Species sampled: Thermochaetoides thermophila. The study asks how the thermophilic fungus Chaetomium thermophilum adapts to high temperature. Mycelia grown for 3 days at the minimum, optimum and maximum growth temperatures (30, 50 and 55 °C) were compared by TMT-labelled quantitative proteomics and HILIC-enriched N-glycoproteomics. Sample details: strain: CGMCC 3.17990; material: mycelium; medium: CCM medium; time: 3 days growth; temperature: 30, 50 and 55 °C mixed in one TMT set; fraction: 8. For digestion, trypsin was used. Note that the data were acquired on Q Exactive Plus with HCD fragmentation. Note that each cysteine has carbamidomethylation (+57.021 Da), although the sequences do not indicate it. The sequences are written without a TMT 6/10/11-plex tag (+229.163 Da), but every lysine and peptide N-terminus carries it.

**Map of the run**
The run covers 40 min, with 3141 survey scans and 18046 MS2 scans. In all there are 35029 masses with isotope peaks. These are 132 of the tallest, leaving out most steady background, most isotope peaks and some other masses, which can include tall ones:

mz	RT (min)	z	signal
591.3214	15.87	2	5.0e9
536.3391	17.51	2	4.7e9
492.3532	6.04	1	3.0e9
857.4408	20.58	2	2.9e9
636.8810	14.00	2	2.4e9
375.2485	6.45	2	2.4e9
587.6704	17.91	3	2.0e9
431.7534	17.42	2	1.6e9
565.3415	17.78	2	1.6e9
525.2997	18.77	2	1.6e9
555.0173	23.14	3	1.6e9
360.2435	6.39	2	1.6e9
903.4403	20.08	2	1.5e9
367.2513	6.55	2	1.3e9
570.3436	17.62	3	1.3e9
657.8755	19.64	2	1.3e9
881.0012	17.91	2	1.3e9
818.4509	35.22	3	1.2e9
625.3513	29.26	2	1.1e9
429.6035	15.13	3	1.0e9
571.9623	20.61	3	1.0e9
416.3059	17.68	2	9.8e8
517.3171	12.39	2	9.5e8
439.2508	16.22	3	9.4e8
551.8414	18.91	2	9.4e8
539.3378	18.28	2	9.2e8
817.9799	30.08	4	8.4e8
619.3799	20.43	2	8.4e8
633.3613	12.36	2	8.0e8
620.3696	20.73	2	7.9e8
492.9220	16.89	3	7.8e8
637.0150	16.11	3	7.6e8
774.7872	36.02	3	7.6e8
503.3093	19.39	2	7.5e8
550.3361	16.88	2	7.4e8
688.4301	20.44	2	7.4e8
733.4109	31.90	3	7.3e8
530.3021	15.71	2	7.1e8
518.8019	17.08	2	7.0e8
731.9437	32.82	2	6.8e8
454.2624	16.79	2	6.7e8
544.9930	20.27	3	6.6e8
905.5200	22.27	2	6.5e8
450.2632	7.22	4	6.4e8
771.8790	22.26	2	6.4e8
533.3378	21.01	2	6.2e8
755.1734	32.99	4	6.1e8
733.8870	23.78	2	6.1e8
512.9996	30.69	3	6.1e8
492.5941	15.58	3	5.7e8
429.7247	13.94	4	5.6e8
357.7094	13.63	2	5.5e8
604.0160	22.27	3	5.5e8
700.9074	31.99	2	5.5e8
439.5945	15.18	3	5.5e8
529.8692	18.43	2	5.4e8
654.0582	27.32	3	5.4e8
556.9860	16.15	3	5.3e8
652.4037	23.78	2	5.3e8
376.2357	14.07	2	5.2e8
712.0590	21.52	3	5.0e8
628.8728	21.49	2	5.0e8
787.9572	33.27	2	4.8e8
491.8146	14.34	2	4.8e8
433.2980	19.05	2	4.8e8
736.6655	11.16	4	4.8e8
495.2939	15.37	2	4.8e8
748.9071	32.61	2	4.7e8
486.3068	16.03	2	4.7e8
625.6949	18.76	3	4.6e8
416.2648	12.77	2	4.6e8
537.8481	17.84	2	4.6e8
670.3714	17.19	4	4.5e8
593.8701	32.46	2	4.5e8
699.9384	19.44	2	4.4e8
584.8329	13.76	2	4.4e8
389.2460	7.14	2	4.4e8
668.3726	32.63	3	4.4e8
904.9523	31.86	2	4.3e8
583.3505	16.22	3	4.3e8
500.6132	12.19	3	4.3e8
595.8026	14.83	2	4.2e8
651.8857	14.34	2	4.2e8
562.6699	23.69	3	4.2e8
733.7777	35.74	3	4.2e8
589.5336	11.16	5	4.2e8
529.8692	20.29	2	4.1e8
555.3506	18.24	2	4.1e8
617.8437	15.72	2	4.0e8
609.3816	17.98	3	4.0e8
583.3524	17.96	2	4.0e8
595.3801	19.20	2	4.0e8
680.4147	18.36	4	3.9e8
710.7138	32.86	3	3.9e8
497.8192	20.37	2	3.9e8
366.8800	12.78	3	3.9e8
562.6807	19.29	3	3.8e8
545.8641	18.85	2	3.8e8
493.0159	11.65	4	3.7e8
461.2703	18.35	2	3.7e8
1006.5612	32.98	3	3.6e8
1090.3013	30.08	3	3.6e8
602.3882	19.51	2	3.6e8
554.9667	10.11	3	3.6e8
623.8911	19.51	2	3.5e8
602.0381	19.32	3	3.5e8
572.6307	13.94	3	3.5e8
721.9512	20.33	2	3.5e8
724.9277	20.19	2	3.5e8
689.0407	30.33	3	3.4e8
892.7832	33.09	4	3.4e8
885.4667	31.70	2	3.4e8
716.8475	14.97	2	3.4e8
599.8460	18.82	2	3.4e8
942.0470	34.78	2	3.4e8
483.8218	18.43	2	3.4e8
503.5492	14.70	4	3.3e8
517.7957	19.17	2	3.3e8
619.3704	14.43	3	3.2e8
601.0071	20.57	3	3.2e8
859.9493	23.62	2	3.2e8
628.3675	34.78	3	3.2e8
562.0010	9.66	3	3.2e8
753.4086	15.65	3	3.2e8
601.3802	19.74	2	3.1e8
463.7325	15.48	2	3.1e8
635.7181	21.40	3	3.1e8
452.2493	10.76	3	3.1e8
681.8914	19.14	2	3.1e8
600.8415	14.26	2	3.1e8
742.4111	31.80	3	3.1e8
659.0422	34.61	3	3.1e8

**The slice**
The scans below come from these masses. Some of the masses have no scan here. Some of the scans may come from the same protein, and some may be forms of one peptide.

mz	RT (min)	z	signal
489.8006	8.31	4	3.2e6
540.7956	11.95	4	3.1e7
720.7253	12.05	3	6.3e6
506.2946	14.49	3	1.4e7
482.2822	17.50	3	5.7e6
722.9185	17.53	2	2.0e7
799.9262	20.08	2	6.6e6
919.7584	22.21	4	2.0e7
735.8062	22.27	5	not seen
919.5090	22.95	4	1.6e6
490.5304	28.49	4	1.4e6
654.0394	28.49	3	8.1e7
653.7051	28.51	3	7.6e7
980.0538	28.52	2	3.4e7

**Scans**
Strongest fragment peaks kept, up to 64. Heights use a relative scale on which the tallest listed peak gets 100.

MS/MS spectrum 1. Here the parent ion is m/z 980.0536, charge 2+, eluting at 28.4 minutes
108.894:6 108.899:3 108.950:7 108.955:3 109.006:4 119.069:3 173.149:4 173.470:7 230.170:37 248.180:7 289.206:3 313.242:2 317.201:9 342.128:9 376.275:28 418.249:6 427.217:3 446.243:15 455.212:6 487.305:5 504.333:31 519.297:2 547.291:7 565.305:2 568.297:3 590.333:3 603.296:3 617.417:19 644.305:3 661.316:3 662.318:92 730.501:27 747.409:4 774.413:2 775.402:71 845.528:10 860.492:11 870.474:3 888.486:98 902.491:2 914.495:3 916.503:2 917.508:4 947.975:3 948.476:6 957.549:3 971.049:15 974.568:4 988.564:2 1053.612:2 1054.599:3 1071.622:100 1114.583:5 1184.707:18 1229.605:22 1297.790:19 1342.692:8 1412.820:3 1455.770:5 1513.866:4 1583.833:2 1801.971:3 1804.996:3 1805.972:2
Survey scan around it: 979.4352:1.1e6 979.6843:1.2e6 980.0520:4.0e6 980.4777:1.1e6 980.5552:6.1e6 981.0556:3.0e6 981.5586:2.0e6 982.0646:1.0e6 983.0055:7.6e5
Proposed peptide: SETDLLPEDIIQK
Chance of being right: 99%
Next best: nothing close
Ion assignments:
- 376.28: y1+
- 504.33: y2+
- 617.42: y3+
- 730.50: y4+
- 845.53: y5+
- 974.57: y6+
- 1071.62: y7+
- 1184.71: y8+
- 1297.79: y9+
- 1412.82: y10+
- 1513.87: y11+
- 317.20: b1+
- 446.24: b2+
- 547.29: b3+
- 662.32: b4+
- 775.40: b5+
- 888.49: b6+
- 1114.58: b8+
- 1229.61: b9+
- 1342.69: b10+
- 1455.77: b11+
- 1583.83: b12+
- 487.31: y2-NH3+
- 957.55: y6-NH3+
- 1053.61: y7-H2O+
- 1054.60: y7-NH3+
- 644.31: b4-H2O+
- 870.47: b6-H2O+
- 289.21: a1+
- 418.25: a2+
- 519.30: a3+
- 747.41: a5+
- 860.49: a6+
- 971.05: parent-H2O++
- 342.13: internal PED
- 455.21: internal LPED
- 568.30: internal PEDII
- 230.17: cleaved tag

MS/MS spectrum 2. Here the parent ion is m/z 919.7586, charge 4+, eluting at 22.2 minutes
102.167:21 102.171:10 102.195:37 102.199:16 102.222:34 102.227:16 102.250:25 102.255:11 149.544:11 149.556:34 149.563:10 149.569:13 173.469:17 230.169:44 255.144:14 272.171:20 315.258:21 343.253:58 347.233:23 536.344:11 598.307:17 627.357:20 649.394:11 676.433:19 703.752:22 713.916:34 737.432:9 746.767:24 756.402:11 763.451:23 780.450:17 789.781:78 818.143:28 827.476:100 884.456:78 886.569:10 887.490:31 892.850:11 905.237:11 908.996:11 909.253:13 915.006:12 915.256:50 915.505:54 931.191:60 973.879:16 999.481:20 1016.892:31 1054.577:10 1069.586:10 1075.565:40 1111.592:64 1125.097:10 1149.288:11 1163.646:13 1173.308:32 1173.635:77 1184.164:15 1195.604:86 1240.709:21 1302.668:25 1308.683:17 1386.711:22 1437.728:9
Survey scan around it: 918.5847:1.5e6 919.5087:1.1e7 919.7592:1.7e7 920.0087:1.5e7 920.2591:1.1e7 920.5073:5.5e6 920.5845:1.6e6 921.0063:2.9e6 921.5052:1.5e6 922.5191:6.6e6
Proposed peptide: LPPRPIPAPEEVPKEEELPVDQEIQNPR as its M+1 isotope
Chance of being right: 99%
Next best: nothing close
Ion assignments:
- 272.17: y2+
- 627.36: y5+
- 756.40: y6+
- 884.46: y7+
- 999.48: y8+
- 1195.60: y10+
- 598.31: y10++
- 1308.68: y11+
- 1437.73: y12+
- 1075.57: y16++
- 1125.10: y17++
- 1302.67: y20++
- 1386.71: y22++
- 1111.59: y27+++
- 343.25: b1+
- 347.23: b4++
- 536.34: b8++
- 649.39: b10++
- 713.92: b11++
- 763.45: b12++
- 703.75: b15+++
- 746.77: b16+++
- 1184.16: b17++
- 789.78: b17+++
- 1240.71: b18++
- 827.48: b18+++
- 892.85: b20+++
- 931.19: b21+++
- 973.88: b22+++
- 1016.89: b23+++
- 1054.58: b24+++
- 255.14: y2-NH3+
- 676.43: b4-NH3+
- 886.57: b6-NH3+
- 315.26: a1+
- 915.01: parent-H2O++++
- 915.26: parent-NH3++++
- 230.17: cleaved tag
- 915.51: parent-NH3++++ iso1

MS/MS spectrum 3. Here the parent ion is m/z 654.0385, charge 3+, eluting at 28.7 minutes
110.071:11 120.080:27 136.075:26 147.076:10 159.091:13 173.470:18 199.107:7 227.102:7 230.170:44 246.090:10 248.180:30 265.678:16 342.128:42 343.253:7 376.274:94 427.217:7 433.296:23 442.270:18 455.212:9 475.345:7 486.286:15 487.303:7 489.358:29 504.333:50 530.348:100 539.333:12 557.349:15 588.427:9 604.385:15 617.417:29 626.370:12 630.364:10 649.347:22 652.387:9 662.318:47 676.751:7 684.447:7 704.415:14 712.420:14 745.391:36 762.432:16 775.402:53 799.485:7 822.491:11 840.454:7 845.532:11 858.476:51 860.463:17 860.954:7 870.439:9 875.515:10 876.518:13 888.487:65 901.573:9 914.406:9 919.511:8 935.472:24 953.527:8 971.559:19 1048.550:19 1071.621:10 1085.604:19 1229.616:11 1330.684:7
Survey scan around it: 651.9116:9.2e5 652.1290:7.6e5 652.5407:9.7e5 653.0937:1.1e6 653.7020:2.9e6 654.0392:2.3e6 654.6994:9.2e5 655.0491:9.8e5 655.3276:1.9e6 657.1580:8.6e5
Proposed peptide: SETDLLPEDIIQK as its M+1 isotope
Chance of being right: 99%
Next best: nothing close
Ion assignments:
- 376.27: y1+
- 504.33: y2+
- 617.42: y3+
- 845.53: y5+
- 1071.62: y7+
- 662.32: b4+
- 775.40: b5+
- 888.49: b6+
- 1229.62: b9+
- 487.30: y2-NH3+
- 342.13: internal PED
- 455.21: internal LPED
- 230.17: cleaved tag

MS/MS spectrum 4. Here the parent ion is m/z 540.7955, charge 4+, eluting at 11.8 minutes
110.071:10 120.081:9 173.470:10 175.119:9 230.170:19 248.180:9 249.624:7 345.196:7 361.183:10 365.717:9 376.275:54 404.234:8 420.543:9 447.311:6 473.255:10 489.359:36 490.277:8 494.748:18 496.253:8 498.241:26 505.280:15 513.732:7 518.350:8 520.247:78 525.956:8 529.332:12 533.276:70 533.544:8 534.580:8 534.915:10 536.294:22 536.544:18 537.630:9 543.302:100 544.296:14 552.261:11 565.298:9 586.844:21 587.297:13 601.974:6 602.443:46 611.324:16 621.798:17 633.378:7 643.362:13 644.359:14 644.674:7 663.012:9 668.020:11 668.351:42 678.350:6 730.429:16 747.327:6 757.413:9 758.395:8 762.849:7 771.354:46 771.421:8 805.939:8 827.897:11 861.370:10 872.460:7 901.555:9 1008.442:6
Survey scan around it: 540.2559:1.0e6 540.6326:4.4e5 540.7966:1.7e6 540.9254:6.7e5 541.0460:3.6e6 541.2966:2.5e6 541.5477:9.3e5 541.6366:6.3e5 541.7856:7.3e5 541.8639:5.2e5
Proposed peptide: SSEPSRDDRPSDIIK
Chance of being right: 99%
Next best: nothing close
Ion assignments:
- 376.28: y1+
- 489.36: y2+
- 602.44: y3+
- 901.56: y6+
- 529.33: y7++
- 586.84: y8++
- 644.36: y9++
- 543.30: y12+++
- 404.23: b2+
- 533.28: b3+
- 494.75: b7++
- 552.26: b8++
- 420.54: b9+++
- 520.25: b12+++
- 757.41: y11-NH3++
- 805.94: y12-NH3++
- 621.80: b9-NH3++
- 771.35: b12-NH3++
- 827.90: b13-NH3++
- 505.28: a3+
- 536.29: parent-H2O++++
- 536.54: parent-NH3++++
- 230.17: cleaved tag

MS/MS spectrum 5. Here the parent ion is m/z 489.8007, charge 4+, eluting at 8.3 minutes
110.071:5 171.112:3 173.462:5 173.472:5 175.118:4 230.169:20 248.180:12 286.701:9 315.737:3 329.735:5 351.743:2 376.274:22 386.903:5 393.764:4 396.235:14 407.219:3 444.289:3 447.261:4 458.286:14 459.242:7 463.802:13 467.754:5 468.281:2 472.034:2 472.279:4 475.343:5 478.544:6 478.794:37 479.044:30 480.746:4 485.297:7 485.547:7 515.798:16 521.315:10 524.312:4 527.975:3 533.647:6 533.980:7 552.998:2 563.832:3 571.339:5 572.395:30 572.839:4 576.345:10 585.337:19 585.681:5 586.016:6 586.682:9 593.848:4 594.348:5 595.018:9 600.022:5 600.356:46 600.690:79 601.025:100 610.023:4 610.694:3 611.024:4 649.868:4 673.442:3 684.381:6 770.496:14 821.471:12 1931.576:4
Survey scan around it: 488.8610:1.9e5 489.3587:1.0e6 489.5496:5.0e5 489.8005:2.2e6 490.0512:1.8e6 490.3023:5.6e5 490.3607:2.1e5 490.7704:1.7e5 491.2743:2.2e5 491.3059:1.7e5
Proposed peptide: AKQEDRPTPVK
Chance of being right: 99%
Next best: nothing close
Ion assignments:
- 376.27: y1+
- 475.34: y2+
- 572.40: y3+
- 286.70: y3++
- 673.44: y4+
- 770.50: y5+
- 463.80: y6++
- 521.32: y7++
- 649.87: y9++
- 329.74: b2++
- 393.76: b3++
- 458.29: b4++
- 515.80: b5++
- 593.85: b6++
- 396.24: b6+++
- 585.34: b6-NH3++
- 684.38: b8-NH3++
- 485.30: parent-H2O++++
- 485.55: parent-NH3++++
- 230.17: cleaved tag
- 594.35: b6++ iso1

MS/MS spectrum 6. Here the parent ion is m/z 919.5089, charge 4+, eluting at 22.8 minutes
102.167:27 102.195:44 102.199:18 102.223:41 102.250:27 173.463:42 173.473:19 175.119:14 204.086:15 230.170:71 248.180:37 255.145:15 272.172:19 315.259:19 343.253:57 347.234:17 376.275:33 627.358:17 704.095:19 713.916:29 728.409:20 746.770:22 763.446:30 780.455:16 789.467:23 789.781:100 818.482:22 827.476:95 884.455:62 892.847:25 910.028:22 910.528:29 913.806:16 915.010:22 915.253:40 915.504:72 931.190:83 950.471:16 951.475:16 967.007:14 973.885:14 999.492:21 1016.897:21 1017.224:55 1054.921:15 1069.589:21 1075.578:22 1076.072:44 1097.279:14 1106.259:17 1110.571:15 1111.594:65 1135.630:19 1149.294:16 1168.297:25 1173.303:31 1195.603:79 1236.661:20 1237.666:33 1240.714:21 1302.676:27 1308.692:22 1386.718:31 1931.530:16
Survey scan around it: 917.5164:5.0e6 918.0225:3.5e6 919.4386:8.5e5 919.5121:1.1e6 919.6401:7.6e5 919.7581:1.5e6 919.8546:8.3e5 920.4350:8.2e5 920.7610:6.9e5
Proposed peptide: LPPRPIPAPEEVPKEEELPVDQEIQNPR
Chance of being right: 99%
Next best: nothing close
Ion assignments:
- 175.12: y1+
- 272.17: y2+
- 627.36: y5+
- 884.46: y7+
- 999.49: y8+
- 1195.60: y10+
- 1308.69: y11+
- 1075.58: y16++
- 1302.68: y20++
- 1386.72: y22++
- 1111.59: y27+++
- 343.25: b1+
- 347.23: b4++
- 713.92: b11++
- 763.45: b12++
- 746.77: b16+++
- 789.78: b17+++
- 1240.71: b18++
- 827.48: b18+++
- 892.85: b20+++
- 931.19: b21+++
- 973.89: b22+++
- 1016.90: b23+++
- 1097.28: b25+++
- 255.15: y2-NH3+
- 315.26: a1+
- 915.01: parent-H2O++++
- 915.25: parent-NH3++++
- 230.17: cleaved tag
- 915.50: parent-NH3++++ iso1
- 1017.22: b23+++ iso1
- 1076.07: y16++ iso1

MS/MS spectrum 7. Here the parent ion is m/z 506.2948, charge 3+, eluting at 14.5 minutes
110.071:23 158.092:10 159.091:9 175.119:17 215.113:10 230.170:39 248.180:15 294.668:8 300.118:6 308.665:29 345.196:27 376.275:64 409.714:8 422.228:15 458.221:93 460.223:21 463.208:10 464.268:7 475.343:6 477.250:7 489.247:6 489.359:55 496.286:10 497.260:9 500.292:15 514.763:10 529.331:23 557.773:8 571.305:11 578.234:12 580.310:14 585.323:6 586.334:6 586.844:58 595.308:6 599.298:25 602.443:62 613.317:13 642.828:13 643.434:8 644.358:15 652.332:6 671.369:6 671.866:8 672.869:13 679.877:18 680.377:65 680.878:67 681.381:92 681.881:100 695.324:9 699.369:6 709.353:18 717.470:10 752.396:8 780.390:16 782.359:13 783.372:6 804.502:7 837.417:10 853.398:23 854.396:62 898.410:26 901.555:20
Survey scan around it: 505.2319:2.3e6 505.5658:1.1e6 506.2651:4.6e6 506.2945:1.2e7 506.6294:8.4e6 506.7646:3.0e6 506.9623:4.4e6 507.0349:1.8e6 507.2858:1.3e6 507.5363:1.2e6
Relative to scan 4, this peptide measures about 643.29 Da lighter. Recurring here: that scan's y1+, y2+, y3+, y6+, y7++ and y8++.
Proposed peptide: DDRPSDIIK
Chance of being right: 99%
Next best: nothing close
Ion assignments:
- 376.28: y1+
- 489.36: y2+
- 602.44: y3+
- 717.47: y4+
- 804.50: y5+
- 901.56: y6+
- 529.33: y7++
- 586.84: y8++
- 345.20: b1+
- 460.22: b2+
- 308.67: b3++
- 458.22: b6++
- 514.76: b7++
- 571.31: b8++
- 599.30: b3-NH3+
- 898.41: b6-NH3+
- 500.29: parent-H2O+++
- 300.12: internal PSD
- 230.17: cleaved tag

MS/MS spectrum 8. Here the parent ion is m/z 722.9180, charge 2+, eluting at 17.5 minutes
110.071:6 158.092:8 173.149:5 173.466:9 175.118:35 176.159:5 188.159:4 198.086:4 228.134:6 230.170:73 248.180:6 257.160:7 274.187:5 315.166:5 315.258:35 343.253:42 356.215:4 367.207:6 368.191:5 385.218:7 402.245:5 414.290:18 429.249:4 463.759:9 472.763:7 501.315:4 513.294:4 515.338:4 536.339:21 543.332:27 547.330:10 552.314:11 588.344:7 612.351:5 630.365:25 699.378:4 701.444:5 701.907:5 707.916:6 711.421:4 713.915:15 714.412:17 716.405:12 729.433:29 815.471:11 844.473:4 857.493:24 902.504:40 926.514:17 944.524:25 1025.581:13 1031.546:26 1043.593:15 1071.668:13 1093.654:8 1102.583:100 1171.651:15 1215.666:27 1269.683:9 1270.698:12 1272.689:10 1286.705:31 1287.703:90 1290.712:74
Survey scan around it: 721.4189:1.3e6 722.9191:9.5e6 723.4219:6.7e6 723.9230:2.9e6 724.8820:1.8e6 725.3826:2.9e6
Proposed peptide: IAESVQSVQVR
Chance of being right: 99%
Next best: nothing close
Ion assignments:
- 175.12: y1+
- 274.19: y2+
- 402.25: y3+
- 501.32: y4+
- 588.34: y5+
- 716.41: y6+
- 815.47: y7+
- 902.50: y8+
- 1031.55: y9+
- 1102.58: y10+
- 343.25: b1+
- 414.29: b2+
- 543.33: b3+
- 630.37: b4+
- 729.43: b5+
- 857.49: b6+
- 944.52: b7+
- 1043.59: b8+
- 1171.65: b9+
- 158.09: y1-NH3+
- 257.16: y2-NH3+
- 385.22: y3-NH3+
- 699.38: y6-NH3+
- 612.35: b4-H2O+
- 711.42: b5-H2O+
- 926.51: b7-H2O+
- 1025.58: b8-H2O+
- 315.26: a1+
- 515.34: a3+
- 713.92: parent-H2O++
- 714.41: parent-NH3++
- 228.13: internal VQ
- 315.17: internal SVQ
- 230.17: cleaved tag

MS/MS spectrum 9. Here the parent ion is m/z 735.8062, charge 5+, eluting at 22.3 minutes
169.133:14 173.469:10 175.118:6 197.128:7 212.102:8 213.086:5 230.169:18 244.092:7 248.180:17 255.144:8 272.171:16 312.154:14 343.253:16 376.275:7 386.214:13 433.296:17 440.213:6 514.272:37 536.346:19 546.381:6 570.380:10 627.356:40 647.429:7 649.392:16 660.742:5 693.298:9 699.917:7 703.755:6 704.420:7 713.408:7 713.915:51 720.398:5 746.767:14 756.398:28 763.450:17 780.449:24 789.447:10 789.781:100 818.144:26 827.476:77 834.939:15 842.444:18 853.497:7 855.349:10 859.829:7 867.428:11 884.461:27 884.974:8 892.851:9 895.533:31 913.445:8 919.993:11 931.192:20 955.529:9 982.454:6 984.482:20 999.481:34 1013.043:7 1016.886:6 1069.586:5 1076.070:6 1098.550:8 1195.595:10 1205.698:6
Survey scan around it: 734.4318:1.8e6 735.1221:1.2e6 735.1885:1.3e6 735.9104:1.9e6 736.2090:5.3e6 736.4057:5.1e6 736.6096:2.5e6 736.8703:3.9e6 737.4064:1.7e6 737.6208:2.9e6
The same neutral mass as scan 6, at another charge. The peaks in common include scan 6's b21+++, b23+++, y1+, y2+, y5+, y7+, y8+ and y10+.
Proposed peptide: LPPRPIPAPEEVPKEEELPVDQEIQNPR
Chance of being right: 99%
Next best: nothing close
Ion assignments:
- 175.12: y1+
- 272.17: y2+
- 386.21: y3+
- 514.27: y4+
- 627.36: y5+
- 756.40: y6+
- 884.46: y7+
- 999.48: y8+
- 1098.55: y9+
- 1195.60: y10+
- 343.25: b1+
- 536.35: b8++
- 649.39: b10++
- 713.92: b11++
- 763.45: b12++
- 660.74: b14+++
- 703.76: b15+++
- 746.77: b16+++
- 789.78: b17+++
- 827.48: b18+++
- 859.83: b19+++
- 892.85: b20+++
- 931.19: b21+++
- 1016.89: b23+++
- 255.14: y2-NH3+
- 867.43: y7-NH3+
- 982.45: y8-NH3+
- 169.13: internal VP-CO
- 197.13: internal VP
- 212.10: internal NP
- 244.09: internal DQ
- 312.15: internal PVD
- 440.21: internal PVDQ
- 842.44: internal PKEEE
- 955.53: internal PKEEEL
- 230.17: cleaved tag

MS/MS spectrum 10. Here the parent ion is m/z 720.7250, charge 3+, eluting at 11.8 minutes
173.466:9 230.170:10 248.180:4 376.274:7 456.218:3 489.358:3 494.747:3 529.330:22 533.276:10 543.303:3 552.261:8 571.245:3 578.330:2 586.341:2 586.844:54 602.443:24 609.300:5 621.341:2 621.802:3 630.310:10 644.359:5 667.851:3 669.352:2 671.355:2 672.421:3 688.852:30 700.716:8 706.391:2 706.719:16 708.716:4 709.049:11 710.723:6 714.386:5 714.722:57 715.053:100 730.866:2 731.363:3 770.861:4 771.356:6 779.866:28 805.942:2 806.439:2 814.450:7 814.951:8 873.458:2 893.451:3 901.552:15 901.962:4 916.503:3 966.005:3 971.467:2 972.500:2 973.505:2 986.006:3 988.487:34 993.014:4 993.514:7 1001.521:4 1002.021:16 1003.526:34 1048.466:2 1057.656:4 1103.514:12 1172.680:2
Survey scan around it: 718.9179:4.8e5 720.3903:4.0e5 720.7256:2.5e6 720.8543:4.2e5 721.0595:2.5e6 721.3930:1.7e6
The same neutral mass as scan 4, in a different charge state and at about the same time. Recurring here: scan 4's y1+, y2+, y3+, y6+, y7++, y8++, y9++ and y12+++.
Proposed peptide: SSEPSRDDRPSDIIK
Chance of being right: 99%
Next best: nothing close
Ion assignments:
- 376.27: y1+
- 489.36: y2+
- 602.44: y3+
- 901.55: y6+
- 1057.66: y7+
- 529.33: y7++
- 1172.68: y8+
- 586.84: y8++
- 644.36: y9++
- 814.45: y12++
- 543.30: y12+++
- 533.28: b3+
- 873.46: b6+
- 988.49: b7+
- 494.75: b7++
- 1103.51: b8+
- 552.26: b8++
- 630.31: b9++
- 779.87: b12++
- 578.33: y8-NH3++
- 805.94: y12-NH3++
- 971.47: b7-NH3+
- 621.80: b9-NH3++
- 770.86: b12-H2O++
- 771.36: b12-NH3++
- 714.72: parent-H2O+++
- 715.05: parent-NH3+++
- 456.22: internal PSRD
- 571.25: internal PSRDD
- 230.17: cleaved tag
- 806.44: y12-NH3++ iso1
- 814.95: y12++ iso1

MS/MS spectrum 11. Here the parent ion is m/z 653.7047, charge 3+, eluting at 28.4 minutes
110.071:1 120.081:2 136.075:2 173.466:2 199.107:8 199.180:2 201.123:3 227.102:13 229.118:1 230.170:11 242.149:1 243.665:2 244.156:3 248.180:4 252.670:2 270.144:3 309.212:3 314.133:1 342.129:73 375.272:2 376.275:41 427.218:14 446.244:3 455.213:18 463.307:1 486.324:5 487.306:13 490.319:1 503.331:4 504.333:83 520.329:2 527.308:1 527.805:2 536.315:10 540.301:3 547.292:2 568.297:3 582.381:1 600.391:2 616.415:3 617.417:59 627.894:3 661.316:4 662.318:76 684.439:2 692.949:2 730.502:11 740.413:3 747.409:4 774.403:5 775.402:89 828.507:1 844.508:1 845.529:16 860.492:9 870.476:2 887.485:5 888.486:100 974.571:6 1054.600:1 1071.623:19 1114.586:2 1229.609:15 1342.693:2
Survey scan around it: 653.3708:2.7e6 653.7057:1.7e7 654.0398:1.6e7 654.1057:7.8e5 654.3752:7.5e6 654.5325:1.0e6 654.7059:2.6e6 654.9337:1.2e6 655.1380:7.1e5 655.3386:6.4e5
Same neutral mass as scan 1, at another charge and at about the same time. Recurring here: that scan's b10+, y1+, y2+, y3+, y4+, y5+, y6+ and y7+.
Proposed peptide: SETDLLPEDIIQK
Chance of being right: 99%
Next best: nothing close
Ion assignments:
- 376.28: y1+
- 504.33: y2+
- 252.67: y2++
- 617.42: y3+
- 309.21: y3++
- 730.50: y4+
- 845.53: y5+
- 974.57: y6+
- 1071.62: y7+
- 536.32: y7++
- 446.24: b2+
- 547.29: b3+
- 662.32: b4+
- 775.40: b5+
- 888.49: b6+
- 1114.59: b8+
- 1229.61: b9+
- 1342.69: b10+
- 486.32: y2-H2O+
- 487.31: y2-NH3+
- 244.16: y2-NH3++
- 600.39: y3-NH3+
- 828.51: y5-NH3+
- 1054.60: y7-NH3+
- 527.31: y7-H2O++
- 527.81: y7-NH3++
- 870.48: b6-H2O+
- 747.41: a5+
- 860.49: a6+
- 199.11: internal PE-CO
- 201.12: internal DL-CO
- 227.10: internal PE
- 229.12: internal DL
- 242.15: internal IQ
- 342.13: internal PED
- 455.21: internal LPED
- 568.30: internal PEDII
- 230.17: cleaved tag

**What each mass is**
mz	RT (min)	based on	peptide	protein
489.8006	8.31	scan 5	AKQEDRPTPVK	Putative actin binding protein (G0SER2)
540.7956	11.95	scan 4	SSEPSRDDRPSDIIK	Putative actin binding protein (G0SER2)
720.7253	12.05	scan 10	SSEPSRDDRPSDIIK	Putative actin binding protein (G0SER2)
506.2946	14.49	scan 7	DDRPSDIIK	Putative actin binding protein (G0SER2)
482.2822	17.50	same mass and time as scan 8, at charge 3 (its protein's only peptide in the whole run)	IAESVQSVQVR	EDC4-like protein pdc1 beta-propeller domain-containing protein (G0RYS4) (rests on one peptide)
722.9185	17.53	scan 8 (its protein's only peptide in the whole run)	IAESVQSVQVR	EDC4-like protein pdc1 beta-propeller domain-containing protein (G0RYS4) (rests on one peptide)
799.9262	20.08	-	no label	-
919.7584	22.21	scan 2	LPPRPIPAPEEVPKEEELPVDQEIQNPR as its M+1 isotope	Putative actin binding protein (G0SER2)
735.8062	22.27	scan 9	LPPRPIPAPEEVPKEEELPVDQEIQNPR	Putative actin binding protein (G0SER2)
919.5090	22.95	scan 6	LPPRPIPAPEEVPKEEELPVDQEIQNPR	Putative actin binding protein (G0SER2)
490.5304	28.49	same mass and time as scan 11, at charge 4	SETDLLPEDIIQK	Putative actin binding protein (G0SER2)
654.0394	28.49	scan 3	SETDLLPEDIIQK as its M+1 isotope	Putative actin binding protein (G0SER2)
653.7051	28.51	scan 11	SETDLLPEDIIQK	Putative actin binding protein (G0SER2)
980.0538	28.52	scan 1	SETDLLPEDIIQK	Putative actin binding protein (G0SER2)

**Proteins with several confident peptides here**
- Scans 1, 2, 3, 4, 5, 6, 7, 9, 10 and 11: 5 peptides of Putative actin binding protein (CTHT_0059400, G0SER2, Chaetomium thermophilum). These scans cover residues 138-150, 249-263, 281-291 and 583-610 of its 789 residues.